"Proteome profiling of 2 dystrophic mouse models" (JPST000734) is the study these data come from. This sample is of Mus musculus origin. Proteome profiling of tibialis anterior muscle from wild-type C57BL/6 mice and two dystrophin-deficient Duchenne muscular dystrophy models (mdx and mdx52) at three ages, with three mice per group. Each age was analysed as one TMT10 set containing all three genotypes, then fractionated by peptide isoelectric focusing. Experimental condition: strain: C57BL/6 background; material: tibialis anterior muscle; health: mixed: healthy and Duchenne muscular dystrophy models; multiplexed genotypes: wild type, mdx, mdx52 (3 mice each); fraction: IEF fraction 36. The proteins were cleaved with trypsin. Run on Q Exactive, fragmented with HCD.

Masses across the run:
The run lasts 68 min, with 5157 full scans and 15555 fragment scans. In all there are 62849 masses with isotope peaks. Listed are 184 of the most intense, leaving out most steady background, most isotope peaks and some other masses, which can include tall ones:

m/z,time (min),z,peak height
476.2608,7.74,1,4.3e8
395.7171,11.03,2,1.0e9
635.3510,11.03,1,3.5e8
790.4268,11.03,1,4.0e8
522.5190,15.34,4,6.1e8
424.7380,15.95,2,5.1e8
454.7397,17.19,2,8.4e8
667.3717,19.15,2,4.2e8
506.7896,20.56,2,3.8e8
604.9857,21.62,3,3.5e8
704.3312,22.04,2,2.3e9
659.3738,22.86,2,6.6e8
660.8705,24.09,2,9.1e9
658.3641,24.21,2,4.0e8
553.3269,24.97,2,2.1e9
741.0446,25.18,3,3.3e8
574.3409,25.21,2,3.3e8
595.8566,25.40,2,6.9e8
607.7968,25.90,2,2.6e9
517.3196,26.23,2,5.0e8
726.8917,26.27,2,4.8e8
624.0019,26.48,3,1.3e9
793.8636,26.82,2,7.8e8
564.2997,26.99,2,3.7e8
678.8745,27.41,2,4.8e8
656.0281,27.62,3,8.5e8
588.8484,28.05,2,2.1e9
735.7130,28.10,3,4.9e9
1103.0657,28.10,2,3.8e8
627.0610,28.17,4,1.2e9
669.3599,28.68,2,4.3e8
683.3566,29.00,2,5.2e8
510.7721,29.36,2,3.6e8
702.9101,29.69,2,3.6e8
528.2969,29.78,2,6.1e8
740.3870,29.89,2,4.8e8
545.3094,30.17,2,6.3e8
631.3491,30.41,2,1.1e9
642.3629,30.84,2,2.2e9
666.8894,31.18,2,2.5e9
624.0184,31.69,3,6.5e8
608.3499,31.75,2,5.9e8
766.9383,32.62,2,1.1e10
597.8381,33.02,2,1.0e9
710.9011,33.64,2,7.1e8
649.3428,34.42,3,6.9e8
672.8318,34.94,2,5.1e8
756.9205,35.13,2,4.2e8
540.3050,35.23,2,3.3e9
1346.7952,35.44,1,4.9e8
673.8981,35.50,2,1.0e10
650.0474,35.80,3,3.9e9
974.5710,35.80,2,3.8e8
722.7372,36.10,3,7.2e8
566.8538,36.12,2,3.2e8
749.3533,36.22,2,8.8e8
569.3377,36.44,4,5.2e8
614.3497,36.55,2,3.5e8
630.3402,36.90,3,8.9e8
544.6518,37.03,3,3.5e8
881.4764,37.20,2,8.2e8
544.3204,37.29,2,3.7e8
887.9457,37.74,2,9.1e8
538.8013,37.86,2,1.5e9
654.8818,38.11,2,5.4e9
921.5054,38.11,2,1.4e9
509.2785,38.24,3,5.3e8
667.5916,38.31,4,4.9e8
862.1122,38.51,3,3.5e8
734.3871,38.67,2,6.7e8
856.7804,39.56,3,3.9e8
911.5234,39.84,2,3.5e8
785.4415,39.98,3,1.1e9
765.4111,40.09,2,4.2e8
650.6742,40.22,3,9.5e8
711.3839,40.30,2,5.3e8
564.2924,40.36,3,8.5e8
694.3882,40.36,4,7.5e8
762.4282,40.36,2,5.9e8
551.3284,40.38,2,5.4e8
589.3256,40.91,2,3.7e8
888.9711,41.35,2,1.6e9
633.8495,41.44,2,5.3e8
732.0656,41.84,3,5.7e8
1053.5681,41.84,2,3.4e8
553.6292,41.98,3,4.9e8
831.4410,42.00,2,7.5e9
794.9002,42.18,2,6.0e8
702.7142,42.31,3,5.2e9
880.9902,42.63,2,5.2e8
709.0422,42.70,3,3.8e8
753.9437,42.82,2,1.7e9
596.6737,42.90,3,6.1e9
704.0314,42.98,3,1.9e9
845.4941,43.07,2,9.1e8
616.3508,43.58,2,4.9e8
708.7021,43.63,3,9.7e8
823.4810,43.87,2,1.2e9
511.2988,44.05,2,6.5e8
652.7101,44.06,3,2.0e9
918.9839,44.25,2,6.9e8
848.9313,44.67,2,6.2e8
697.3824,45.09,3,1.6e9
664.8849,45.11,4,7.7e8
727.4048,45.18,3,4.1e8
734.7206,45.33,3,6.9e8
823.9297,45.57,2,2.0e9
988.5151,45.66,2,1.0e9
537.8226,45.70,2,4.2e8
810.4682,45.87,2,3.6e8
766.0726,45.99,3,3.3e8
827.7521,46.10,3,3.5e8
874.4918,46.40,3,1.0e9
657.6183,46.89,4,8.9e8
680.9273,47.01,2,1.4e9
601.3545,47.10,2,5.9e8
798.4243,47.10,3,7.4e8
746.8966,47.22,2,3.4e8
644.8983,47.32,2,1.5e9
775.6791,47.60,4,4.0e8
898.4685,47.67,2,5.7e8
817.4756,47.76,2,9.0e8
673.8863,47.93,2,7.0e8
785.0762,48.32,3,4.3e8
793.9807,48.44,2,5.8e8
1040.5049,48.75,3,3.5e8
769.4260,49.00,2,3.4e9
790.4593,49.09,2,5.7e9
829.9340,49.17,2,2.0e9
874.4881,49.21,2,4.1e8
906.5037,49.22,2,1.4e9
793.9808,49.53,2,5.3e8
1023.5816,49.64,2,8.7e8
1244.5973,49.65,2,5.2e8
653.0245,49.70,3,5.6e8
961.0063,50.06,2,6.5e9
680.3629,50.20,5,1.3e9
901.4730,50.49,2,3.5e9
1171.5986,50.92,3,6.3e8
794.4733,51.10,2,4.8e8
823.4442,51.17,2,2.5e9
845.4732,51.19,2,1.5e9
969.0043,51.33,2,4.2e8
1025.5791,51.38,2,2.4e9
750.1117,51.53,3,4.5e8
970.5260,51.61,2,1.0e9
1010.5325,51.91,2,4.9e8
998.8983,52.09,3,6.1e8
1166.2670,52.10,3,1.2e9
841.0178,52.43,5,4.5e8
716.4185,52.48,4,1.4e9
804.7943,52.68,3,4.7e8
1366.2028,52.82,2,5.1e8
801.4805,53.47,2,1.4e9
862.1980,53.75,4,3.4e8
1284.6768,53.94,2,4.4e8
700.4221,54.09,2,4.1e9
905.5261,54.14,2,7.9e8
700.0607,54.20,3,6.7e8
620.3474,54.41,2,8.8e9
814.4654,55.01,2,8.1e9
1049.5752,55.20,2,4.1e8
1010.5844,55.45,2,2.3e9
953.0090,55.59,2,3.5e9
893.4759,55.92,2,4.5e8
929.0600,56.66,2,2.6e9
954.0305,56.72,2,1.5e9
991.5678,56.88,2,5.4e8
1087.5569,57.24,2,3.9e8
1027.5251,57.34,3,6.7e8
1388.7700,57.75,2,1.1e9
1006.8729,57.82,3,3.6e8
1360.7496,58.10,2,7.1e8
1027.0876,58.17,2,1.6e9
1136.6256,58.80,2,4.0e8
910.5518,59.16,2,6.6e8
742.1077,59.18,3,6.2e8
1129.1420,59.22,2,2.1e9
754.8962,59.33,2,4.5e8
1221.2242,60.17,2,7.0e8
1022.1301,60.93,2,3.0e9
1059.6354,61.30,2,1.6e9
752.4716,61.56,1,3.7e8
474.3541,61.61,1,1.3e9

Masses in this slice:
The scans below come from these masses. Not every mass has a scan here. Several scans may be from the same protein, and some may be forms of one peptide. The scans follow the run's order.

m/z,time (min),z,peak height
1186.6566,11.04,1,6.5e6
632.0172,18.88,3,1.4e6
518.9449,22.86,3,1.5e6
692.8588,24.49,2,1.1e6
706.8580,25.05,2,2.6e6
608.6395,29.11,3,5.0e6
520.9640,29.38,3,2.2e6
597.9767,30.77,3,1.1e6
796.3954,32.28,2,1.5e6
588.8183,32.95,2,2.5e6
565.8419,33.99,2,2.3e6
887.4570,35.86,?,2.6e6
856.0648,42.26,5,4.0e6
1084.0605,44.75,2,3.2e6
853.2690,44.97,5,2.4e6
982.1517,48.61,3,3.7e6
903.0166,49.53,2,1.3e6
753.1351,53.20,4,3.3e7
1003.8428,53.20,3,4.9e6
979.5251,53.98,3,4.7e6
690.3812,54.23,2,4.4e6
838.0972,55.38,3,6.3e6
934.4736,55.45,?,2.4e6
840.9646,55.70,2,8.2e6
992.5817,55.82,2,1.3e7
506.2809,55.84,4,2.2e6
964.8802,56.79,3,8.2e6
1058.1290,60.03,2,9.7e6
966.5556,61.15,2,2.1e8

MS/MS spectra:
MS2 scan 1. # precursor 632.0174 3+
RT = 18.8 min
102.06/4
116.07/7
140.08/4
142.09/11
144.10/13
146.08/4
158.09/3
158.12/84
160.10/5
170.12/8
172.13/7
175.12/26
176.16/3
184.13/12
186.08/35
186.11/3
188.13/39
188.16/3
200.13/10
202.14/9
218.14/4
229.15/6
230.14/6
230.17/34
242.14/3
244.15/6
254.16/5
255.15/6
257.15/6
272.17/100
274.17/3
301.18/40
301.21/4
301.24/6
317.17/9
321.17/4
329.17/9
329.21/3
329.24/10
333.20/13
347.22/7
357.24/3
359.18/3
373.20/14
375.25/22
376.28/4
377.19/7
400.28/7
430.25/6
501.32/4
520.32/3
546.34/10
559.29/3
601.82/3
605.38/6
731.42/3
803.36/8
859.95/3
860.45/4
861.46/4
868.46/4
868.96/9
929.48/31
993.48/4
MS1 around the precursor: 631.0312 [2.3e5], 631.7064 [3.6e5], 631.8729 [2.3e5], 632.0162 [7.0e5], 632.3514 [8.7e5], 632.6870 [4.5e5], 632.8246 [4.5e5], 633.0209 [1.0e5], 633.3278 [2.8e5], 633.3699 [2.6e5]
Putative IDs:
* (+229.16)-AEEEDEK(+229.16)GTAK(+229.16) [highly likely, 90%]
Source protein: Adenylate cyclase type 4 (Adcy4, Q91WF3)
Interpreted peaks:
- 102.06: immonium E
- 230.17: tag ion
- 301.21: b(1)
- 376.28: y(1)
- 430.25: b(2)
- 546.34: y(6)^2+
- 559.29: b(3)
- 605.38: y(4)
- 803.36: b(5)

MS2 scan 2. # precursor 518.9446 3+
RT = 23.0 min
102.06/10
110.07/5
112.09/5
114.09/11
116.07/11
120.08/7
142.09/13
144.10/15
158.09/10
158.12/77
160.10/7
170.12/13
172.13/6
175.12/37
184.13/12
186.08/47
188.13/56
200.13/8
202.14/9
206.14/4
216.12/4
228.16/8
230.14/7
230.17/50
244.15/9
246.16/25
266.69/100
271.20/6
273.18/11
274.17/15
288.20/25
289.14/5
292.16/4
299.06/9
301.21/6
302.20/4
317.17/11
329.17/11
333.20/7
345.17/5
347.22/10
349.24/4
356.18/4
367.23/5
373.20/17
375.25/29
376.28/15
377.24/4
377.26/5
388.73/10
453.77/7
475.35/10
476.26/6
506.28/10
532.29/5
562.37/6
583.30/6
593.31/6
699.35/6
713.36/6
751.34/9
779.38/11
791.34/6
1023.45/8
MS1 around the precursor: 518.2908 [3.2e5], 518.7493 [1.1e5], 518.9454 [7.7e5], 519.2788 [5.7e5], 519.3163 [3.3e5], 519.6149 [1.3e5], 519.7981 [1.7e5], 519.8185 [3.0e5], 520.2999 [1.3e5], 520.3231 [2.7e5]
Putative IDs:
* (+229.16)-FESADEDK(+229.16)R [almost certain, 98%]
Source protein: Chaperone Ric-8B (Ric8b, Q80XE1)
Interpreted peaks:
- 102.06: immonium E
- 112.09: immonium R-NH3
- 120.08: immonium F
- 158.09: y(1)-NH3
- 175.12: y(1)
- 230.17: tag ion
- 266.69: y(2)^2+
- 349.24: a(1)
- 377.24: b(1)
- 388.73: y(4)^2+
- 506.28: b(2)
- 593.31: b(3)
- 779.38: b(5)
- 1023.45: b(7)

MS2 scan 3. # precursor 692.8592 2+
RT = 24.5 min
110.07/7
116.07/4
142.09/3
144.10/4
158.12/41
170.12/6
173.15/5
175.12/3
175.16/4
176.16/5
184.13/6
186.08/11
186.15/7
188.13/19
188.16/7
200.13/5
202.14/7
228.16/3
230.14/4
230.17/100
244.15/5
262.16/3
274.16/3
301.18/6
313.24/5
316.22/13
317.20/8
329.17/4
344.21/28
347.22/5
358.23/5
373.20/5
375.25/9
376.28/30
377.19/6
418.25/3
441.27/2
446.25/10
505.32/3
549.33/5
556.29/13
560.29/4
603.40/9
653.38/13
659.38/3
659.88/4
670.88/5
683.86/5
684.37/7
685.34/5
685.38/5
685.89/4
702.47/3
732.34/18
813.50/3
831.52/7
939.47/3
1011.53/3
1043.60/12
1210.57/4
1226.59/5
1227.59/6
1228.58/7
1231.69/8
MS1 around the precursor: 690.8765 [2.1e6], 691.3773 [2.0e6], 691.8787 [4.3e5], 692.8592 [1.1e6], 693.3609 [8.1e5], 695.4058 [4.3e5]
Putative IDs:
* (+229.16)-SENGDSW(+3.99)K(+229.16) [highly likely, 90%]
Source protein: Ankyrin-2 (Ank2, Q8C8R3)
Interpreted peaks:
- 230.17: tag ion
- 317.20: b(1)
- 376.28: y(1)
- 418.25: a(2)
- 446.25: b(2)
- 549.33: y(2)-NH3
- 560.29: b(3)
- 653.38: y(3)
- 683.86: prec-H2O^2+
- 684.37: prec-H2O^2+ 13C
- 732.34: b(5)
- 939.47: y(6)

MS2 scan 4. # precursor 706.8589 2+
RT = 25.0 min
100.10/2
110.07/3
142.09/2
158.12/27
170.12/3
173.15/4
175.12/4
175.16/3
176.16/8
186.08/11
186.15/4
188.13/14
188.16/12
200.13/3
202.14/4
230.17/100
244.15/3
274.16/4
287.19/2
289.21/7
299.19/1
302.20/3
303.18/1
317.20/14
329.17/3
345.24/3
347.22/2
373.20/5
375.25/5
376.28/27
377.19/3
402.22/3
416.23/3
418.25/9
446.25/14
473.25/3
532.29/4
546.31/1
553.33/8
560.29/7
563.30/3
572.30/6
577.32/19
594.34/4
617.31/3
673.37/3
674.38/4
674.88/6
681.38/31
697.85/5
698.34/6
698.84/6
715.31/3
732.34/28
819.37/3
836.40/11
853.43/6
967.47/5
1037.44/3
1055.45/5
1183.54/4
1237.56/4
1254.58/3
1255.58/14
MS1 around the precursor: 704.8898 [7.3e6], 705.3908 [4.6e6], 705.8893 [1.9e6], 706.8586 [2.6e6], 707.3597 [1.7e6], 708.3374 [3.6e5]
Against scan 3, this peptide measures about 28.00 Da heavier. The peaks in common include that scan's b(1), b(2), b(3), b(5) and y(1). Shifted by that mass: that scan's y(3) to 681.38, y(6) to 967.47.
Putative IDs:
* (+229.16)-SENGDSW(+31.99)K(+229.16) [highly likely, 90%]
Source protein: Ankyrin-2 (Ank2, Q8C8R3)
Interpreted peaks:
- 230.17: tag ion
- 289.21: a(1)
- 317.20: b(1)
- 376.28: y(1)
- 418.25: a(2)
- 446.25: b(2)
- 532.29: a(3)
- 560.29: b(3)
- 577.32: y(2)-NH3
- 594.34: y(2)
- 617.31: b(4)
- 681.38: y(3)
- 697.85: prec-H2O^2+
- 698.34: prec-NH3^2+
- 698.84: prec-NH3^2+ 13C
- 715.31: b(5)-NH3
- 732.34: b(5)
- 819.37: b(6)
- 836.40: y(5)-NH3
- 853.43: y(5)
- 967.47: y(6)
- 1037.44: b(7)

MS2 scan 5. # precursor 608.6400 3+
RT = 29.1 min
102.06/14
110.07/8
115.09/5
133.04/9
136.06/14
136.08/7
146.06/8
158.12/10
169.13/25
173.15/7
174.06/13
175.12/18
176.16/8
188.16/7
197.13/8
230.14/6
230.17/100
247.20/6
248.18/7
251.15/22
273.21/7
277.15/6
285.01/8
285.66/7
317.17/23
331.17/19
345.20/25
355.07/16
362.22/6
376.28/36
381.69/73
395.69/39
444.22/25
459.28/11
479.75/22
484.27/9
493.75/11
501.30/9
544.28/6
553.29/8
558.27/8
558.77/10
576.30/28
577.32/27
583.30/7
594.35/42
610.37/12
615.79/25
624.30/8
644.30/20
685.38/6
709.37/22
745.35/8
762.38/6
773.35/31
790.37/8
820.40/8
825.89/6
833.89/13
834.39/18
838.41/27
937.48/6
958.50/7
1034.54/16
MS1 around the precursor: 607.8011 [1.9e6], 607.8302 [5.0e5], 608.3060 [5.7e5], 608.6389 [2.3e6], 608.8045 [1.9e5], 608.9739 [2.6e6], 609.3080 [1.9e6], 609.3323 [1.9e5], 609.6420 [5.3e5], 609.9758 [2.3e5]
Putative IDs:
* (+229.16)-DRC(+57.02)EPVEDW(+31.99)K(+229.16) [highly likely, 90%]
Source protein: F-box only protein 6 (Fbxo6, Q9QZN4)
Interpreted peaks:
- 102.06: immonium E
- 133.04: immonium C(cam)
- 169.13: internal PV-CO
- 197.13: internal PV
- 230.17: tag ion
- 251.15: b(2)^2+
- 331.17: b(3)^2+
- 345.20: b(1)
- 376.28: y(1)
- 395.69: b(4)^2+
- 444.22: b(5)^2+
- 484.27: b(2)-NH3
- 493.75: b(6)^2+
- 501.30: b(2)
- 558.27: b(7)^2+
- 558.77: b(7)^2+ 13C
- 577.32: y(2)-NH3
- 594.35: y(2)
- 615.79: b(8)^2+
- 644.30: b(3)-NH3
- 709.37: y(3)
- 762.38: a(4)
- 773.35: b(4)-NH3
- 790.37: b(4)
- 820.40: y(4)-H2O
- 838.41: y(4)
- 937.48: y(5)
- 1034.54: y(6)

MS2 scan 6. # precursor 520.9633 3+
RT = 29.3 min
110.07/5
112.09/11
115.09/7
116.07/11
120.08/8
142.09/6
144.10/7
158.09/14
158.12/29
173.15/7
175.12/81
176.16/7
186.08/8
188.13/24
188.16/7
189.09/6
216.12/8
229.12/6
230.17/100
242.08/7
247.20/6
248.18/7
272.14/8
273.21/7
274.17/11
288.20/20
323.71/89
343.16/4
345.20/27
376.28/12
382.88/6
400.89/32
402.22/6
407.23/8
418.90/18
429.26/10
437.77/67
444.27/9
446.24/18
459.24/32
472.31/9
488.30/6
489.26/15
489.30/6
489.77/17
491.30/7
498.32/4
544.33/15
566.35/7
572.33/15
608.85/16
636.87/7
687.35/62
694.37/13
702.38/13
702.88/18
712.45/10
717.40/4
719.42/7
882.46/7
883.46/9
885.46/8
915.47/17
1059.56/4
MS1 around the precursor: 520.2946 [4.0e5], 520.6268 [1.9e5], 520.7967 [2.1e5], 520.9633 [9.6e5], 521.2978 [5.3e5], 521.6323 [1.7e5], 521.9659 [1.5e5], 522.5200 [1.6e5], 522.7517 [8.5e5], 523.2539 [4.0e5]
Putative IDs:
* (+229.16)-DGGLDLDK(+229.16)NR [almost certain, 99%]
Source protein: Rho guanine nucleotide exchange factor 17 (Arhgef17, Q80U35)
Interpreted peaks:
- 112.09: immonium R-NH3
- 158.09: y(1)-NH3
- 175.12: y(1)
- 229.12: internal LD
- 230.17: tag ion
- 272.14: y(2)-NH3
- 323.71: y(3)^2+
- 343.16: internal GGLD
- 345.20: b(1)
- 402.22: b(2)
- 429.26: y(5)-NH3^2+
- 437.77: y(5)^2+
- 459.24: b(3)
- 472.31: internal K(+229.16)N
- 544.33: a(4)
- 572.33: b(4)
- 608.85: y(9)^2+
- 636.87: b(8)^2+
- 687.35: b(5)
- 915.47: b(7)

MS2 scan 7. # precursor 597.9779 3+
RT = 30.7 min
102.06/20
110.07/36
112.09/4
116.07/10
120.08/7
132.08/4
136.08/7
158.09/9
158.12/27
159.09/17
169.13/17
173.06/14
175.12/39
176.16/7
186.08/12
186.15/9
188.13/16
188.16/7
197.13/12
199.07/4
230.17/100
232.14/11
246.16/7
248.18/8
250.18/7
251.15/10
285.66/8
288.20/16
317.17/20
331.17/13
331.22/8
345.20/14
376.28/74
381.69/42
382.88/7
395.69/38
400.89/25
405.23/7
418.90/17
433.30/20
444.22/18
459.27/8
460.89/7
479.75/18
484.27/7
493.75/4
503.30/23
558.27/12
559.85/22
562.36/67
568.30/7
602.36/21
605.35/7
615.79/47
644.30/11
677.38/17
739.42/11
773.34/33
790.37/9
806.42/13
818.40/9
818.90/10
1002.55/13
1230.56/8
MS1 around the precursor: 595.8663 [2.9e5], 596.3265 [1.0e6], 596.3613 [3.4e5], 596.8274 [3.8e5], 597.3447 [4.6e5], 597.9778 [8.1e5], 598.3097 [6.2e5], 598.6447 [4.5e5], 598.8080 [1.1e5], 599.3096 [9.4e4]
Against scan 5, the neutral mass is about 31.99 Da lighter. The peaks in common include that scan's b(3)^2+, b(4), b(4)^2+, b(5)^2+, b(6)^2+, b(7)^2+, b(8)^2+ and y(1). Moved by the same mass: that scan's y(2) to 562.36, y(3) to 677.38, y(4) to 806.42, y(6) to 1002.55.
Putative IDs:
* (+229.16)-DRC(+57.02)EPVEDWK(+229.16) [almost certain, 99%]
Source protein: F-box only protein 6 (Fbxo6, Q9QZN4)
Interpreted peaks:
- 102.06: immonium E
- 112.09: immonium R-NH3
- 159.09: immonium W
- 230.17: tag ion
- 251.15: b(2)^2+
- 331.17: b(3)^2+
- 345.20: b(1)
- 376.28: y(1)
- 395.69: b(4)^2+
- 444.22: b(5)^2+
- 484.27: b(2)-NH3
- 493.75: b(6)^2+
- 558.27: b(7)^2+
- 562.36: y(2)
- 615.79: b(8)^2+
- 644.30: b(3)-NH3
- 677.38: y(3)
- 773.34: b(4)-NH3
- 790.37: b(4)
- 806.42: y(4)
- 1002.55: y(6)
- 1230.56: b(8)

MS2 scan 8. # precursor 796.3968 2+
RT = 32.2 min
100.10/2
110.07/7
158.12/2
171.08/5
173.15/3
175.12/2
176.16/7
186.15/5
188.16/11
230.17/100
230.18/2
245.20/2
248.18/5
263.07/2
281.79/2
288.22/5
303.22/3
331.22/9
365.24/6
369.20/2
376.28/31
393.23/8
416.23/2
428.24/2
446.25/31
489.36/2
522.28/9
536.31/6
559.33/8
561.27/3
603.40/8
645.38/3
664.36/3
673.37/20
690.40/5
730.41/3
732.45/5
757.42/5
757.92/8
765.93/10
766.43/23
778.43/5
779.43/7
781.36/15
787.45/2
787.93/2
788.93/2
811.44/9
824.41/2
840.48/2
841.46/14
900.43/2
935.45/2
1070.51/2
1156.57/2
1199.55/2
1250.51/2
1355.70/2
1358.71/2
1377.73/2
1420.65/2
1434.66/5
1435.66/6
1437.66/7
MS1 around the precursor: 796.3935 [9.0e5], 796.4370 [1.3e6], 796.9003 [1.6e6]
Putative IDs:
* (+229.16)-YEGSDFQC(+57.02)K(+229.16) [almost certain, 99%]
Source protein: Bone morphogenetic protein receptor type-1A (Bmpr1a, P36895)
Interpreted peaks:
- 230.17: tag ion
- 365.24: a(1)
- 376.28: y(1)
- 393.23: b(1)
- 522.28: b(2)
- 536.31: y(2)
- 664.36: y(3)
- 781.36: b(5)
- 811.44: y(4)
- 1070.51: y(7)
- 1199.55: y(8)

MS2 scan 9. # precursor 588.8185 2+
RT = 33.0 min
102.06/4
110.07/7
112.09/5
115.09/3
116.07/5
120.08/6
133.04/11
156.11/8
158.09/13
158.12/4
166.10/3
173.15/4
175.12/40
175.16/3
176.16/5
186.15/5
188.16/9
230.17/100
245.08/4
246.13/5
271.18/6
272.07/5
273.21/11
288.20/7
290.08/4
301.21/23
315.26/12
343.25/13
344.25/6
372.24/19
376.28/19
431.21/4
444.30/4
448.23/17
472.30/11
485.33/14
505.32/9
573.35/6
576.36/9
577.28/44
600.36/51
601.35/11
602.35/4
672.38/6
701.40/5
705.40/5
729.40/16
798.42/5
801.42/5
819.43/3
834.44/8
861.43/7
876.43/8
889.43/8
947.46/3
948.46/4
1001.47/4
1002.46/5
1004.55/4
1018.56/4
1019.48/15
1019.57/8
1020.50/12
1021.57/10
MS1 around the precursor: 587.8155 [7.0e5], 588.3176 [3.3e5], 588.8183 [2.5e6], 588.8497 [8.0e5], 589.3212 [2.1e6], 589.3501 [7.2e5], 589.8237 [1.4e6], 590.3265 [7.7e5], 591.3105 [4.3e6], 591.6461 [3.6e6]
Putative IDs:
* (+229.16)-AALDEC(+57.02)LR [almost certain, 99%]
Source protein: Ribosomal RNA processing protein 1 homolog B (Rrp1b, Q91YK2)
Interpreted peaks:
- 102.06: immonium E
- 112.09: immonium R-NH3
- 133.04: immonium C(cam)
- 158.09: y(1)-NH3
- 175.12: y(1)
- 230.17: tag ion
- 245.08: internal DE
- 271.18: y(2)-NH3
- 272.07: internal EC(+57.02)-H2O
- 273.21: a(1)
- 288.20: y(2)
- 290.08: internal EC(+57.02)
- 301.21: b(1)
- 344.25: a(2)
- 372.24: b(2)
- 431.21: y(3)-NH3
- 448.23: y(3)
- 485.33: b(3)
- 577.28: y(4)
- 600.36: b(4)
- 701.40: a(5)
- 729.40: b(5)
- 861.43: a(6)
- 876.43: y(7)
- 889.43: b(6)

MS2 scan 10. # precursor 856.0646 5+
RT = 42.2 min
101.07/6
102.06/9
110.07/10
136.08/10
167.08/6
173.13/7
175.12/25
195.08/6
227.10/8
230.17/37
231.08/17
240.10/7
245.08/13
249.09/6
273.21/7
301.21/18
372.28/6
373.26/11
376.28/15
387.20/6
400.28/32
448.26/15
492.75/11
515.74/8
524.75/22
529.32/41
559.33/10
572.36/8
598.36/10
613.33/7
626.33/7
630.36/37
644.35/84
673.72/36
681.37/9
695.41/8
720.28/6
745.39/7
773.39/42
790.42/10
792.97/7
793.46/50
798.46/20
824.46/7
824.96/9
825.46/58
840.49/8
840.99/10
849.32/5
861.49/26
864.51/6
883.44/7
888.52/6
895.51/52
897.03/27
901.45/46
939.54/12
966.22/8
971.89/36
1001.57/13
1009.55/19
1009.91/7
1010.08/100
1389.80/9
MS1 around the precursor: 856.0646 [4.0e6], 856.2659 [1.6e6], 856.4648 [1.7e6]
Putative IDs:
* (+229.16)-AVEDEQM(+15.99)TVNPPEK(+229.16)VDPELPK(+229.16)PLRNDQEVVR picked at isotope +1 [more likely than not, 80%]
* (+229.16)-AVEDEQM(+15.99)TVN(+0.98)PPEK(+229.16)VDPELPK(+229.16)PLRNDQEVVR [less likely, 15%]
A deamidated peptide is hard to tell from a heavier isotope of the unmodified one.
Source protein: Nestin (Nes, Q6P5H2)
Interpreted peaks (first sequence):
- 101.07: immonium Q
- 102.06: immonium E
- 175.12: y(1)
- 227.10: internal PE
- 230.17: tag ion
- 231.08: internal M(+15.99)T-H2O
- 245.08: internal ED
- 249.09: internal M(+15.99)T
- 273.21: a(1)
- 301.21: b(1)
- 372.28: a(2)
- 373.26: y(3)
- 400.28: b(2)
- 529.32: b(3)
- 572.36: internal K(+229.16)VD
- 598.36: y(13)^3+
- 613.33: y(10)^2+
- 626.33: b(4)-H2O
- 630.36: y(5)
- 644.35: b(4)
- 673.72: y(15)^3+
- 745.39: y(6)
- 773.39: b(5)
- 798.46: internal PEK(+229.16)VD
- 840.49: y(12)^2+
- 840.99: y(12)^2+ 13C
- 883.44: b(6)-H2O
- 888.52: y(13)-NH3^2+
- 895.51: internal PPEK(+229.16)VD
- 897.03: y(13)^2+
- 901.45: b(6)
- 939.54: y(20)^3+
- 971.89: y(21)^3+
- 1001.57: y(15)-NH3^2+
- 1009.91: y(22)^3+
- 1010.08: y(15)^2+

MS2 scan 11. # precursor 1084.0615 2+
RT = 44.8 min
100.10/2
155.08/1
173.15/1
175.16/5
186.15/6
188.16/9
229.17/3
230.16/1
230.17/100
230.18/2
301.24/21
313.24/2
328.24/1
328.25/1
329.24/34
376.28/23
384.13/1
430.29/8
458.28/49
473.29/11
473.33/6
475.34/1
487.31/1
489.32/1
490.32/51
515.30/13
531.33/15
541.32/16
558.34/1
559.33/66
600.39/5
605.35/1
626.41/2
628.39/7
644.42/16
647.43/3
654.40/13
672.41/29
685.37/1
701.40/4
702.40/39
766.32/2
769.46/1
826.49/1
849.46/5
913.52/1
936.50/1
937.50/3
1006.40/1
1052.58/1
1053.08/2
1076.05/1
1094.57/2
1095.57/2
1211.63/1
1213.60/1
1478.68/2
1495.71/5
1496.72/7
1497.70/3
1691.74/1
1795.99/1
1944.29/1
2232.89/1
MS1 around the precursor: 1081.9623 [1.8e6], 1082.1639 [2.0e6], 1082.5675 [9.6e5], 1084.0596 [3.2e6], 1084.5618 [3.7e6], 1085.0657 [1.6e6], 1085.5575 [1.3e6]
Putative IDs:
* (+229.16)-VETLPGSC(+57.02)GTSFPDNK(+229.16) [almost certain, 99%]
Source protein: F-box only protein 6 (Fbxo6, Q9QZN4)
Interpreted peaks:
- 155.08: internal PG
- 230.17: tag ion
- 301.24: a(1)
- 329.24: b(1)
- 376.28: y(1)
- 430.29: a(2)
- 458.28: b(2)
- 473.29: y(2)-NH3
- 490.32: y(2)
- 531.33: a(3)
- 541.32: b(3)-H2O
- 559.33: b(3)
- 605.35: y(3)
- 644.42: a(4)
- 654.40: b(4)-H2O
- 672.41: b(4)
- 685.37: y(4)-NH3
- 702.40: y(4)
- 769.46: b(5)
- 826.49: b(6)
- 849.46: y(5)
- 913.52: b(7)
- 936.50: y(6)
- 1094.57: y(8)
- 1095.57: y(8) 13C
- 1213.60: b(10)-H2O
- 1478.68: y(12)-NH3
- 1495.71: y(12)
- 1496.72: y(12) 13C

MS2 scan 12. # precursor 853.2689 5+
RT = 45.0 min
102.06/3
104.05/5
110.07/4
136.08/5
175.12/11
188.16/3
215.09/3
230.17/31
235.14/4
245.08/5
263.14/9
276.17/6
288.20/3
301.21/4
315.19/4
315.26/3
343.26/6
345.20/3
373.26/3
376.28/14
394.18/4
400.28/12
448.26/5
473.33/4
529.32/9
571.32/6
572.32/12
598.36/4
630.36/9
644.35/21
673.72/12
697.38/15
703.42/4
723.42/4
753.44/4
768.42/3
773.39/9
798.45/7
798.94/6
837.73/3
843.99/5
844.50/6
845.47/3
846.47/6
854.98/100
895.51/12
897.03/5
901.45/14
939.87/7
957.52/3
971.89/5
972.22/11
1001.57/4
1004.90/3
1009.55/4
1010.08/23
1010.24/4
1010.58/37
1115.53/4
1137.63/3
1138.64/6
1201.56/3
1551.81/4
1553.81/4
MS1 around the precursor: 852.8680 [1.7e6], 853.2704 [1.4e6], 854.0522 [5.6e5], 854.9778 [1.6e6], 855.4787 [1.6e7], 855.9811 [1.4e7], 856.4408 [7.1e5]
Putative IDs:
* (+229.16)-AVEDEQMTVNPPEK(+229.16)VDPELPK(+229.16)PLRNDQEVVR picked at isotope +3 [highly likely, 90%]
Source protein: Nestin (Nes, Q6P5H2)
Interpreted peaks:
- 102.06: immonium E
- 104.05: immonium M
- 175.12: y(1)
- 230.17: tag ion
- 301.21: b(1)
- 373.26: y(3)
- 400.28: b(2)
- 529.32: b(3)
- 598.36: y(13)^3+
- 630.36: y(5)
- 644.35: b(4)
- 673.72: y(15)^3+
- 773.39: b(5)
- 798.45: internal PEK(+229.16)VD
- 895.51: internal PPEK(+229.16)VD
- 897.03: y(13)^2+
- 901.45: b(6)
- 971.89: y(21)^3+
- 972.22: y(21)^3+ 13C
- 1001.57: y(15)-NH3^2+
- 1010.08: y(15)^2+
- 1010.58: y(15)^2+ 13C
- 1115.53: b(8)-H2O

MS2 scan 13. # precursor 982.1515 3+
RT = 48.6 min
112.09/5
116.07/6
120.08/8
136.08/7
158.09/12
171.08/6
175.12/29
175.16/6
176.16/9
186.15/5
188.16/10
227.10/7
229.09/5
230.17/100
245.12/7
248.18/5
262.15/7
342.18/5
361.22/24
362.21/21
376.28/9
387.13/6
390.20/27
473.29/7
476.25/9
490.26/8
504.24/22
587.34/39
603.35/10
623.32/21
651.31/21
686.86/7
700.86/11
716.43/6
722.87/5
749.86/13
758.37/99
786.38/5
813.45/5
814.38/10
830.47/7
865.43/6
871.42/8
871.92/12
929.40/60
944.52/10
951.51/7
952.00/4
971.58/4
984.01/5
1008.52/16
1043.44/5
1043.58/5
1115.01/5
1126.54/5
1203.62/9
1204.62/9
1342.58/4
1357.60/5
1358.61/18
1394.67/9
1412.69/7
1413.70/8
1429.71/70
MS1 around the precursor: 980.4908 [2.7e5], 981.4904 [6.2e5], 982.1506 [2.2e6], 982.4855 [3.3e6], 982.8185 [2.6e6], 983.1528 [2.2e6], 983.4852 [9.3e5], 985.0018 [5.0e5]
Putative IDs:
* (+229.16)-C(+57.02)NFYDNK(+229.16)DPEC(+57.02)VNNLLEVSR [almost certain, 99%]
Source protein: Lysosomal protective protein (Ctsa, P16675)
Interpreted peaks:
- 112.09: immonium R-NH3
- 120.08: immonium F
- 136.08: immonium Y
- 158.09: y(1)-NH3
- 175.12: y(1)
- 227.10: internal PE
- 229.09: internal NN
- 230.17: tag ion
- 245.12: y(2)-NH3
- 262.15: y(2)
- 342.18: internal NNL
- 361.22: y(3)
- 362.21: a(1)
- 387.13: internal PEC(+57.02)
- 390.20: b(1)
- 473.29: internal K(+229.16)D
- 476.25: a(2)
- 490.26: y(4)
- 504.24: b(2)
- 587.34: internal DNK(+229.16)
- 603.35: y(5)
- 623.32: a(3)
- 651.31: b(3)
- 700.86: b(7)^2+
- 716.43: y(6)
- 749.86: b(8)-NH3^2+
- 758.37: b(8)^2+
- 786.38: a(4)
- 813.45: y(7)-NH3
- 814.38: b(4)
- 830.47: y(7)
- 871.42: b(10)^2+
- 871.92: b(10)^2+ 13C
- 929.40: b(5)
- 944.52: y(8)
- 951.51: y(14)^2+
- 1008.52: y(15)^2+
- 1043.44: b(6)
- 1043.58: y(9)
- 1115.01: b(14)^2+
- 1203.62: y(10)
- 1204.62: y(10) 13C
- 1412.69: y(12)-NH3
- 1413.70: y(12)-NH3 13C
- 1429.71: y(12)

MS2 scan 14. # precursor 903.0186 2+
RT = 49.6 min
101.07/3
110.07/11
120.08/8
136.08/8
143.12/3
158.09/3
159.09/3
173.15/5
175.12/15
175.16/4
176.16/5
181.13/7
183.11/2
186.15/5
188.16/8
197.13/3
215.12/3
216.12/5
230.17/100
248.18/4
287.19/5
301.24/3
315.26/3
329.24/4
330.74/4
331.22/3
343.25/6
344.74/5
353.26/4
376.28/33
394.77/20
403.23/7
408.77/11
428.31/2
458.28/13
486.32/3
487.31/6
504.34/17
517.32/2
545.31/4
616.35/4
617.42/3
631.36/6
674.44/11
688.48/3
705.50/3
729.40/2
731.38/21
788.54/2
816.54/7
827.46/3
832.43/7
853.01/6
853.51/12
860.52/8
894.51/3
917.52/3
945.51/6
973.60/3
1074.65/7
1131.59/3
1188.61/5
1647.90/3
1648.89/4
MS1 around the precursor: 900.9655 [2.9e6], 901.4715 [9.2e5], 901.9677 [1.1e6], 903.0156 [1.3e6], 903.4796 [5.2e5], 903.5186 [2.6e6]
Putative IDs:
* (+229.16)-K(+100.02)SADTLWGIQK(+229.16) [highly likely, 90%]
Source protein: L-lactate dehydrogenase A chain (Ldha, P06151)
Interpreted peaks:
- 101.07: immonium Q
- 159.09: immonium W
- 230.17: tag ion
- 376.28: y(1)
- 458.28: b(1)
- 486.32: y(2)-H2O
- 487.31: y(6)^2+
- 504.34: y(2)
- 517.32: a(2)
- 545.31: b(2)
- 616.35: b(3)
- 617.42: y(3)
- 674.44: y(4)
- 731.38: b(4)
- 832.43: b(5)
- 860.52: y(5)
- 894.51: prec-NH3^2+
- 917.52: a(6)
- 945.51: b(6)
- 973.60: y(6)
- 1074.65: y(7)
- 1131.59: b(7)
- 1188.61: b(8)

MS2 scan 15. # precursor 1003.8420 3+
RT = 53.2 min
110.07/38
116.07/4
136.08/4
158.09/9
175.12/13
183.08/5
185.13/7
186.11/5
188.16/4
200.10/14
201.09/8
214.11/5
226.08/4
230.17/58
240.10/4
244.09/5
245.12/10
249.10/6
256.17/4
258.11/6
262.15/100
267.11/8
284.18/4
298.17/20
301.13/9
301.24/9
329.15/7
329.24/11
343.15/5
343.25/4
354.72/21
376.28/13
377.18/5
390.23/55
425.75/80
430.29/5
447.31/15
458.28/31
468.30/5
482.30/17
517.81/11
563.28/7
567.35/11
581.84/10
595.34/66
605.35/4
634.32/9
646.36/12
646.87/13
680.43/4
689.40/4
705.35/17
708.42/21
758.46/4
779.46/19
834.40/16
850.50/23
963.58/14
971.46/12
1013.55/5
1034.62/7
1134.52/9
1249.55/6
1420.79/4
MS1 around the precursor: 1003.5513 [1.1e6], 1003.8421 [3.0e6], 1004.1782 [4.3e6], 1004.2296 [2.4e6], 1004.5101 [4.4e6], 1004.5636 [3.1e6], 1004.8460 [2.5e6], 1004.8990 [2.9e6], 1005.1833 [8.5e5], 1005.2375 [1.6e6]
Putative IDs:
* (+229.16)-VEHIAALAQELNELDYHEAASVN(+0.98)SR [almost certain, 99%]
Source protein: Alpha-actinin-3 (Actn3, O88990)
Interpreted peaks:
- 110.07: immonium H
- 136.08: immonium Y
- 158.09: y(1)-NH3
- 175.12: y(1)
- 183.08: internal EA-H2O
- 185.13: internal IA
- 200.10: internal AQ
- 201.09: internal EA
- 226.08: internal NE-H2O
- 230.17: tag ion
- 240.10: internal QE-H2O
- 244.09: internal NE
- 245.12: y(2)-NH3
- 249.10: internal EH-H2O
- 256.17: internal IAA
- 258.11: internal QE
- 262.15: y(2)
- 267.11: internal EH
- 298.17: b(3)^2+
- 301.13: internal YH
- 301.24: a(1)
- 329.15: internal AQE
- 329.24: b(1)
- 354.72: b(4)^2+
- 377.18: y(3)
- 390.23: b(5)^2+
- 425.75: b(6)^2+
- 430.29: a(2)
- 458.28: b(2)
- 482.30: b(7)^2+
- 517.81: b(8)^2+
- 563.28: y(5)
- 567.35: a(3)
- 581.84: b(9)^2+
- 595.34: b(3)
- 634.32: y(6)
- 646.36: b(10)^2+
- 646.87: b(10)^2+ 13C
- 680.43: a(4)
- 705.35: y(7)
- 708.42: b(4)
- 779.46: b(5)
- 834.40: y(8)
- 850.50: b(6)
- 963.58: b(7)
- 971.46: y(9)
- 1034.62: b(8)
- 1134.52: y(10)
- 1249.55: y(11)

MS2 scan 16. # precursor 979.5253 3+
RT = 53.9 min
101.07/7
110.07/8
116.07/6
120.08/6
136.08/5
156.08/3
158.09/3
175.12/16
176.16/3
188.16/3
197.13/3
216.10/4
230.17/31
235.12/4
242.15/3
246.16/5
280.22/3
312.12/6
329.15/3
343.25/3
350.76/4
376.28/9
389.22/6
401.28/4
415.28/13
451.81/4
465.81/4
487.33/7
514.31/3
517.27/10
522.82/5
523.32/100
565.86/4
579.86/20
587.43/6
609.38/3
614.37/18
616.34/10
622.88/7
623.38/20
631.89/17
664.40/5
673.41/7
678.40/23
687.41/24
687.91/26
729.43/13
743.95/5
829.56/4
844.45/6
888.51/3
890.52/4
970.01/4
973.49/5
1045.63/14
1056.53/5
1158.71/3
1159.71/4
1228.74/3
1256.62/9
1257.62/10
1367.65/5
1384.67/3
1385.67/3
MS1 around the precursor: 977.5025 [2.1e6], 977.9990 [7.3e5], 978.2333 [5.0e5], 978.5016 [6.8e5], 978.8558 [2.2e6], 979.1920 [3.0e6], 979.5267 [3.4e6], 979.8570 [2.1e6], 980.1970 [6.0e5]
Putative IDs:
* (+229.16)-K(+229.16)LETDLTQLQSEVEDAC(+57.02)RDAR picked at isotope +1 [more likely than not, 75%]
Source protein: Myosin-3 (Myh3, P13541), if the peptide is right
Interpreted peaks:
- 101.07: immonium Q
- 158.09: y(1)-NH3
- 175.12: y(1)
- 230.17: tag ion
- 246.16: y(2)
- 350.76: b(2)^2+
- 415.28: b(3)^2+
- 465.81: b(4)^2+
- 514.31: b(5)-H2O^2+
- 523.32: b(5)^2+
- 579.86: b(6)^2+
- 587.43: b(1)
- 829.56: b(3)
- 1045.63: b(5)
- 1158.71: b(6)
- 1159.71: b(6) 13C

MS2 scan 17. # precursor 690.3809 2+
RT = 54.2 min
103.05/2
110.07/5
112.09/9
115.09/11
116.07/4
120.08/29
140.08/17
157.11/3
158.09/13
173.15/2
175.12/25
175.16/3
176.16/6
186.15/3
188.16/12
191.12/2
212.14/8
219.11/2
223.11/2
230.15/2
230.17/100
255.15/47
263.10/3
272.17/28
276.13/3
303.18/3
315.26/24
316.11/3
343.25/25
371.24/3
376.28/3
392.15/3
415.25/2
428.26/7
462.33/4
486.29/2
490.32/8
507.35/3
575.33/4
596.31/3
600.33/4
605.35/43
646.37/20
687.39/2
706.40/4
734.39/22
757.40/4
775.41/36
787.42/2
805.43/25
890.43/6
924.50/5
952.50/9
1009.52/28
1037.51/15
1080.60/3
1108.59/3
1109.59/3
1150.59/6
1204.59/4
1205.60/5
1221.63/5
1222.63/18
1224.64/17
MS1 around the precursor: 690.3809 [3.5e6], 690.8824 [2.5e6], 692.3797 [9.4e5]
Putative IDs:
* (+229.16)-LFDQ(+0.98)AFGVPR [almost certain, 99%]
Source protein: Heat shock protein beta-1 (Hspb1, P14602)
Interpreted peaks:
- 112.09: immonium R-NH3
- 120.08: immonium F
- 157.11: y(1)-H2O
- 158.09: y(1)-NH3
- 175.12: y(1)
- 191.12: internal AF-CO
- 219.11: internal AF
- 230.17: tag ion
- 255.15: y(2)-NH3
- 263.10: internal FD
- 272.17: y(2)
- 276.13: internal AFG
- 315.26: a(1)
- 316.11: internal DQ(+0.98)A
- 343.25: b(1)
- 371.24: y(3)
- 392.15: internal FDQ(+0.98)
- 428.26: y(4)
- 462.33: a(2)
- 490.32: b(2)
- 575.33: y(5)
- 605.35: b(3)
- 646.37: y(6)
- 706.40: a(4)
- 734.39: b(4)
- 775.41: y(7)
- 787.42: b(5)-H2O
- 805.43: b(5)
- 890.43: y(8)
- 924.50: a(6)
- 952.50: b(6)
- 1009.52: b(7)
- 1037.51: y(9)
- 1080.60: a(8)
- 1108.59: b(8)
- 1109.59: b(8) 13C

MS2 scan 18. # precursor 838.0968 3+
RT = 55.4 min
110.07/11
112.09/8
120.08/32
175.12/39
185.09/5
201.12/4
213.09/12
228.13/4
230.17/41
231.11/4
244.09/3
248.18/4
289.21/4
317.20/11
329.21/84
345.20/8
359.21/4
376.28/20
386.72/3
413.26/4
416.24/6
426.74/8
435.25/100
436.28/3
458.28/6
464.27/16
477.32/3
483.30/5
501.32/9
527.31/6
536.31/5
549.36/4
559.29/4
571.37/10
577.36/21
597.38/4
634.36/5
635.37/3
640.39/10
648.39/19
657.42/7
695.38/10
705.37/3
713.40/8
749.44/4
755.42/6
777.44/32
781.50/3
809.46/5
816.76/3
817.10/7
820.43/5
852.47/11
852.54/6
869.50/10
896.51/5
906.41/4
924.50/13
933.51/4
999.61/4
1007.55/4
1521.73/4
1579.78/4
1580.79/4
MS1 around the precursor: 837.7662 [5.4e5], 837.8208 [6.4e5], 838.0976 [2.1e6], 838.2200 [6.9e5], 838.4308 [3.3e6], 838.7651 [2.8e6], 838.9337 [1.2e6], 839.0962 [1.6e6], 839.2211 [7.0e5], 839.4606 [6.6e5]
Putative IDs:
* (+229.16)-SFIAEFM(+15.99)ESLQDPDLNVRR [almost certain, 99%]
Source protein: Cullin-associated NEDD8-dissociated protein 2 (Cand2, Q6ZQ73)
Interpreted peaks:
- 112.09: immonium R-NH3
- 120.08: immonium F
- 175.12: y(1)
- 185.09: internal DP-CO
- 201.12: internal SL
- 213.09: internal DP
- 228.13: internal LN
- 230.17: tag ion
- 244.09: internal QD
- 289.21: a(1)
- 317.20: b(1)
- 329.21: y(5)^2+
- 386.72: y(6)^2+
- 413.26: y(3)-NH3
- 426.74: y(7)-NH3^2+
- 435.25: y(7)^2+
- 436.28: a(2)
- 464.27: b(2)
- 483.30: internal LNVR
- 527.31: y(4)-NH3
- 549.36: a(3)
- 577.36: b(3)
- 640.39: y(5)-NH3
- 648.39: b(4)
- 657.42: y(5)
- 695.38: internal PDLNVR
- 749.44: a(5)
- 755.42: y(6)-NH3
- 777.44: b(5)
- 816.76: prec-CH4SO^3+
- 817.10: prec-CH4SO^3+ 13C
- 852.47: y(7)-NH3
- 869.50: y(7)
- 896.51: a(6)
- 924.50: b(6)
- 1007.55: b(7)-CH4SO
- 1579.78: b(12)-CH4SO
- 1580.79: b(12)-CH4SO 13C

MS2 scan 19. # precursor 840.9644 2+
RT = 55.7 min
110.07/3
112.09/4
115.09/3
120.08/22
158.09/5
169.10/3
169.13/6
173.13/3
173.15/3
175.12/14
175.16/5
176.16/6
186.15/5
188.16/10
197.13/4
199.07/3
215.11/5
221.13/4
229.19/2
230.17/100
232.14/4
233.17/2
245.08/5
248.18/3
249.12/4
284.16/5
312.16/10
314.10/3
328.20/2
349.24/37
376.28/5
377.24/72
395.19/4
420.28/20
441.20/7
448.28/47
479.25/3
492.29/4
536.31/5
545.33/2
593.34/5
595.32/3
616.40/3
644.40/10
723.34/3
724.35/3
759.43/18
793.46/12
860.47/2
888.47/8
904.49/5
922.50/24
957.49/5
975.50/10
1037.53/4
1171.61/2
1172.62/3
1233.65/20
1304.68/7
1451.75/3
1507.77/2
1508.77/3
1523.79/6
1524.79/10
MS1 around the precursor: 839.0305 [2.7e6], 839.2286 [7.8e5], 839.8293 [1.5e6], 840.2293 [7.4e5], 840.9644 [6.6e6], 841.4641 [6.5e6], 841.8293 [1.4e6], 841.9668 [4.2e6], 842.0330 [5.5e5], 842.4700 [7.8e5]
Putative IDs:
* (+229.16)-FAPVDESITFIGR [almost certain, 99%]
Source protein: WASH complex subunit 5 (Washc5, Q8C2E7)
Interpreted peaks:
- 112.09: immonium R-NH3
- 120.08: immonium F
- 158.09: y(1)-NH3
- 169.10: internal AP
- 169.13: internal PV-CO
- 175.12: y(1)
- 197.13: internal PV
- 215.11: y(2)-NH3
- 221.13: internal TF-CO
- 230.17: tag ion
- 232.14: y(2)
- 245.08: internal DE
- 249.12: internal TF
- 312.16: internal PVD
- 328.20: y(3)-NH3
- 349.24: a(1)
- 377.24: b(1)
- 420.28: a(2)
- 441.20: internal PVDE
- 448.28: b(2)
- 492.29: y(4)
- 545.33: b(3)
- 593.34: y(5)
- 616.40: a(4)
- 644.40: b(4)
- 759.43: b(5)
- 793.46: y(7)
- 860.47: a(6)
- 888.47: b(6)
- 904.49: y(8)-H2O
- 922.50: y(8)
- 957.49: b(7)-H2O
- 975.50: b(7)
- 1037.53: y(9)
- 1171.61: b(9)-H2O
- 1172.62: b(9)-H2O 13C
- 1233.65: y(11)
- 1304.68: y(12)

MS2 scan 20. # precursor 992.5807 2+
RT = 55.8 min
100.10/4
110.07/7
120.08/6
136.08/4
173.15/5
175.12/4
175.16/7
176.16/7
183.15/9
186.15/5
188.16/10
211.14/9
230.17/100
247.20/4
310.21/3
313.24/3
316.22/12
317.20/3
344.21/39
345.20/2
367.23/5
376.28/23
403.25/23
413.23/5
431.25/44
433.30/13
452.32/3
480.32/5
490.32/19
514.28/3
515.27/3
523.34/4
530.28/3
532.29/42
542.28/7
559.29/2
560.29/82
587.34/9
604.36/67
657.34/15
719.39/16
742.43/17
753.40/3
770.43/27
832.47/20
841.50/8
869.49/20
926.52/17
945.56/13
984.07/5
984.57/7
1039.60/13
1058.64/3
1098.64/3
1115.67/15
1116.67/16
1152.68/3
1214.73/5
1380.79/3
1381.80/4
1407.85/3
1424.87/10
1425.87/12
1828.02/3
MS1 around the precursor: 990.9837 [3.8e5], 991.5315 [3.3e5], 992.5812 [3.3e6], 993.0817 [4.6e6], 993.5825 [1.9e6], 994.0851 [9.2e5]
Putative IDs:
* (+229.16)-NSEPLVGIILDNGGK(+229.16) [almost certain, 99%]
Source protein: Collagen alpha-1(XIV) chain (Col14a1, Q80X19)
Interpreted peaks:
- 183.15: internal PL-CO
- 211.14: internal PL
- 230.17: tag ion
- 310.21: internal PLV
- 316.22: a(1)
- 344.21: b(1)
- 367.23: internal PLVG
- 376.28: y(1)
- 403.25: a(2)
- 413.23: b(2)-H2O
- 431.25: b(2)
- 433.30: y(2)
- 480.32: internal PLVGI
- 490.32: y(3)
- 532.29: a(3)
- 542.28: b(3)-H2O
- 560.29: b(3)
- 587.34: y(4)-NH3
- 604.36: y(4)
- 657.34: b(4)
- 719.39: y(5)
- 742.43: a(5)
- 753.40: b(5)-NH3
- 770.43: b(5)
- 832.47: y(6)
- 841.50: a(6)
- 869.49: b(6)
- 926.52: b(7)
- 945.56: y(7)
- 984.07: prec-NH3^2+
- 984.57: prec-NH3^2+ 13C
- 1039.60: b(8)
- 1058.64: y(8)
- 1098.64: y(9)-NH3
- 1115.67: y(9)
- 1116.67: y(9) 13C
- 1152.68: b(9)
- 1214.73: y(10)
- 1380.79: b(11)
- 1381.80: b(11) 13C
- 1407.85: y(12)-NH3
- 1424.87: y(12)
- 1425.87: y(12) 13C

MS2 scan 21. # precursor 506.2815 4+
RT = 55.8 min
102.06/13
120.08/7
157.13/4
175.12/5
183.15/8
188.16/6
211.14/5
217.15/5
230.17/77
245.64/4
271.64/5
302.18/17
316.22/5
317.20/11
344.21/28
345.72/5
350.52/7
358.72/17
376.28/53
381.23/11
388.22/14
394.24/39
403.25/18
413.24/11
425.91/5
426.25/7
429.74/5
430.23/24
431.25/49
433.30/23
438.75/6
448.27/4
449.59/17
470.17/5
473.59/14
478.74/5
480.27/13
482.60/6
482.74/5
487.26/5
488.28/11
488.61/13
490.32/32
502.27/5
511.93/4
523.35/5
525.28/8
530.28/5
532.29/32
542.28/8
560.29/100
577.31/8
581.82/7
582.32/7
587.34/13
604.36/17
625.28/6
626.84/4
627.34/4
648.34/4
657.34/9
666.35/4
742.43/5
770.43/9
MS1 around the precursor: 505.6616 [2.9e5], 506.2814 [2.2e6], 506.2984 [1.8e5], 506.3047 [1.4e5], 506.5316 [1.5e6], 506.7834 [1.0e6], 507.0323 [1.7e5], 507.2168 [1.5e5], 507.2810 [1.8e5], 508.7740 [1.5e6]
Against scan 20, the neutral mass is about 37.95 Da heavier. Recurring here: that scan's b(2), b(3), b(4), b(5), y(1), y(2), y(3) and y(4).
Putative IDs:
* (+229.16)-NSEPLVGIILDNGGK(+229.16) with a potassium ion in place of a proton (+37.956 Da); the site is not settled [highly likely, 90%]
Source protein: Collagen alpha-1(XIV) chain (Col14a1, Q80X19)
Interpreted peaks:
- 102.06: immonium E
- 183.15: internal PL-CO
- 211.14: internal PL
- 217.15: y(2)^2+
- 230.17: tag ion
- 316.22: a(1)
- 344.21: b(1)
- 376.28: y(1)
- 403.25: a(2)
- 413.24: b(2)-H2O
- 431.25: b(2)
- 433.30: y(2)
- 490.32: y(3)
- 532.29: a(3)
- 542.28: b(3)-H2O
- 560.29: b(3)
- 587.34: y(4)-NH3
- 604.36: y(4)
- 626.84: y(10)^2+
- 627.34: y(10)^2+ 13C
- 657.34: b(4)
- 742.43: a(5)
- 770.43: b(5)

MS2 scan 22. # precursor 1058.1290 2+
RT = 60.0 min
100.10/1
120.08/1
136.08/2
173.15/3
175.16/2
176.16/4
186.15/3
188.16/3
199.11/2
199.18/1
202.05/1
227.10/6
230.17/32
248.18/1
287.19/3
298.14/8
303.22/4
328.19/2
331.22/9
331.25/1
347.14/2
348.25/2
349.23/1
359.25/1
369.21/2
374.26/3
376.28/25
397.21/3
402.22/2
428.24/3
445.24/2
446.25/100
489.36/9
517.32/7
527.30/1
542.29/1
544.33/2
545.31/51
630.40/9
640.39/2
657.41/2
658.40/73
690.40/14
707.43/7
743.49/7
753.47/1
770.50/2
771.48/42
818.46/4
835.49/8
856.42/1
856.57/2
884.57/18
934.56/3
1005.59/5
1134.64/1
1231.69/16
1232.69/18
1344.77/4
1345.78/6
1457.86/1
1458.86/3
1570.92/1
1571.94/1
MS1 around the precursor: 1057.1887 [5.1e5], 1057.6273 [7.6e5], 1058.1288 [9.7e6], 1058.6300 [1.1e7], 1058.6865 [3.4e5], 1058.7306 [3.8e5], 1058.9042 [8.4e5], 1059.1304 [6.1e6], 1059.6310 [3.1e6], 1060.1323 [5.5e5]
Putative IDs:
* (+229.16)-TDVLILPEAVQW(+31.99)IK(+229.16) [highly likely, 90%]
Source protein: Endoplasmic reticulum aminopeptidase 1 (Erap1, Q9EQH2)
Interpreted peaks:
- 199.11: internal PE-CO
- 227.10: internal PE
- 230.17: tag ion
- 298.14: internal PEA
- 303.22: a(1)
- 328.19: internal DVL
- 331.22: b(1)
- 347.14: internal QW(+31.99)
- 359.25: y(1)-NH3
- 376.28: y(1)
- 397.21: internal PEAV
- 428.24: b(2)-H2O
- 446.25: b(2)
- 489.36: y(2)
- 517.32: a(3)
- 527.30: b(3)-H2O
- 545.31: b(3)
- 630.40: a(4)
- 640.39: b(4)-H2O
- 658.40: b(4)
- 690.40: y(3)-NH3
- 707.43: y(3)
- 743.49: a(5)
- 753.47: b(5)-H2O
- 771.48: b(5)
- 818.46: y(4)-NH3
- 835.49: y(4)
- 856.57: a(6)
- 884.57: b(6)
- 934.56: y(5)
- 1005.59: y(6)
- 1134.64: y(7)
- 1231.69: y(8)
- 1232.69: y(8) 13C
- 1344.77: y(9)
- 1345.78: y(9) 13C
- 1457.86: y(10)

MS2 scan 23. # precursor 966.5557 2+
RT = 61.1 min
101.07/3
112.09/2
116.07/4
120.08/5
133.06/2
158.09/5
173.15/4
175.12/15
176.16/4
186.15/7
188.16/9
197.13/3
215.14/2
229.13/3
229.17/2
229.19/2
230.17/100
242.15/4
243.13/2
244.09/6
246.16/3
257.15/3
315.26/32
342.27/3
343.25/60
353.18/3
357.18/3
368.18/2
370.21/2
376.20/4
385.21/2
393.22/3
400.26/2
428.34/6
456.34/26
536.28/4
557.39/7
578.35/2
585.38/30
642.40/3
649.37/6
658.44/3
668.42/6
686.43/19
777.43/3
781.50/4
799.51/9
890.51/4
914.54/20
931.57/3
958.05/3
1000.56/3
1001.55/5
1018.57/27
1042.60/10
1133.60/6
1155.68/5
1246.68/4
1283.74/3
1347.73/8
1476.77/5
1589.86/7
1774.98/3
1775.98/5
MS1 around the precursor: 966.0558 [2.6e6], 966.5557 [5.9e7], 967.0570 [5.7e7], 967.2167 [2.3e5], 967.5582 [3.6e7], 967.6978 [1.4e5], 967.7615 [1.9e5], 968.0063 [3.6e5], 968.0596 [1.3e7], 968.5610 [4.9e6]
Putative IDs:
* (+229.16)-LLETIDQLQLE(+14.02)FAR [highly likely, 90%]
Source protein: Alpha-actinin-3 (Actn3, O88990)
Interpreted peaks:
- 101.07: immonium Q
- 112.09: immonium R-NH3
- 120.08: immonium F
- 158.09: y(1)-NH3
- 175.12: y(1)
- 197.13: internal TI-H2O
- 215.14: internal TI
- 229.13: y(2)-NH3
- 230.17: tag ion
- 242.15: internal QL
- 243.13: internal LE
- 244.09: internal DQ
- 246.16: y(2)
- 257.15: internal LE(+14.02)
- 315.26: a(1)
- 343.25: b(1)
- 357.18: internal IDQ
- 370.21: internal QLQ
- 376.20: y(3)-NH3
- 385.21: internal QLE(+14.02)
- 393.22: y(3)
- 428.34: a(2)
- 456.34: b(2)
- 536.28: y(4)
- 557.39: a(3)
- 585.38: b(3)
- 649.37: y(5)
- 658.44: a(4)
- 668.42: b(4)-H2O
- 686.43: b(4)
- 777.43: y(6)
- 781.50: b(5)-H2O
- 799.51: b(5)
- 890.51: y(7)
- 914.54: b(6)
- 958.05: prec-NH3^2+
- 1000.56: y(8)-H2O
- 1001.55: y(8)-NH3
- 1018.57: y(8)
- 1042.60: b(7)
- 1133.60: y(9)
- 1155.68: b(8)
- 1246.68: y(10)
- 1283.74: b(9)
- 1347.73: y(11)
- 1476.77: y(12)
- 1589.86: y(13)

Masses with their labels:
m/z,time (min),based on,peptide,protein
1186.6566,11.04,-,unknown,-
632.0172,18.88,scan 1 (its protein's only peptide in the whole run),(+229.16)-AEEEDEK(+229.16)GTAK(+229.16),Adcy4 (rests on one peptide)
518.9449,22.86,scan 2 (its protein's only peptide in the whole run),(+229.16)-FESADEDK(+229.16)R,Ric8b (rests on one peptide)
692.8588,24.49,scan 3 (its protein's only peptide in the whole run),(+229.16)-SENGDSW(+3.99)K(+229.16),Ank2 (rests on one peptide)
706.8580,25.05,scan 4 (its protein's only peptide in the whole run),(+229.16)-SENGDSW(+31.99)K(+229.16),Ank2 (rests on one peptide)
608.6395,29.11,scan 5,(+229.16)-DRC(+57.02)EPVEDW(+31.99)K(+229.16),Fbxo6
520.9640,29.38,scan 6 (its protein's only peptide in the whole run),(+229.16)-DGGLDLDK(+229.16)NR,Arhgef17 (rests on one peptide)
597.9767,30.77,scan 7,(+229.16)-DRC(+57.02)EPVEDWK(+229.16),Fbxo6
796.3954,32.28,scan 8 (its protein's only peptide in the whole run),(+229.16)-YEGSDFQC(+57.02)K(+229.16),Bmpr1a (rests on one peptide)
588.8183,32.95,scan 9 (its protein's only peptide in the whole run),(+229.16)-AALDEC(+57.02)LR,Rrp1b (rests on one peptide)
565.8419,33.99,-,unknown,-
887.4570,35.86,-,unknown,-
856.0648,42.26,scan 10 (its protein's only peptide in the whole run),(+229.16)-AVEDEQM(+15.99)TVNPPEK(+229.16)VDPELPK(+229.16)PLRNDQEVVR picked at isotope +1 (uncertain),Nes (rests on one peptide)
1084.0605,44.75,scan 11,(+229.16)-VETLPGSC(+57.02)GTSFPDNK(+229.16),Fbxo6
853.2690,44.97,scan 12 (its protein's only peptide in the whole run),(+229.16)-AVEDEQMTVNPPEK(+229.16)VDPELPK(+229.16)PLRNDQEVVR picked at isotope +3,Nes (rests on one peptide)
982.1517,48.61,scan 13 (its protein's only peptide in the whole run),(+229.16)-C(+57.02)NFYDNK(+229.16)DPEC(+57.02)VNNLLEVSR,Ctsa (rests on one peptide)
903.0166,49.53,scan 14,(+229.16)-K(+100.02)SADTLWGIQK(+229.16),Ldha
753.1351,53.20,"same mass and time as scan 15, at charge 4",(+229.16)-VEHIAALAQELNELDYHEAASVN(+0.98)SR,Actn3
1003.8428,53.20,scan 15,(+229.16)-VEHIAALAQELNELDYHEAASVN(+0.98)SR,Actn3
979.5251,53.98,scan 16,(+229.16)-K(+229.16)LETDLTQLQSEVEDAC(+57.02)RDAR picked at isotope +1 (uncertain),"Myh3, if the peptide is right"
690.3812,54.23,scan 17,(+229.16)-LFDQ(+0.98)AFGVPR,Hspb1
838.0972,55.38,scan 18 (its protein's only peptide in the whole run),(+229.16)-SFIAEFM(+15.99)ESLQDPDLNVRR,Cand2 (rests on one peptide)
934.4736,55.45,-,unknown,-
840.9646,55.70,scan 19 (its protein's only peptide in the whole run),(+229.16)-FAPVDESITFIGR,Washc5 (rests on one peptide)
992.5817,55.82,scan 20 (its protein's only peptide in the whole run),(+229.16)-NSEPLVGIILDNGGK(+229.16),Col14a1 (rests on one peptide)
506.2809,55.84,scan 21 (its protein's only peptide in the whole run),(+229.16)-NSEPLVGIILDNGGK(+229.16) with a potassium ion in place of a proton (+37.956 Da); the site is not settled,Col14a1 (rests on one peptide)
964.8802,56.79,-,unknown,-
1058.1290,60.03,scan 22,(+229.16)-TDVLILPEAVQW(+31.99)IK(+229.16),Erap1
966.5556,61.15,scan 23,(+229.16)-LLETIDQLQLE(+14.02)FAR,Actn3

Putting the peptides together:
- Scans 5, 7 and 11: 2 peptides of F-box only protein 6 (Fbxo6, Q9QZN4). These scans cover residues 58-67 and 104-119 of its 295 residues.
- Scans 15 and 23: 2 peptides of Alpha-actinin-3 (Actn3, O88990). These scans cover residues 464-488 and 516-529 of its 900 residues.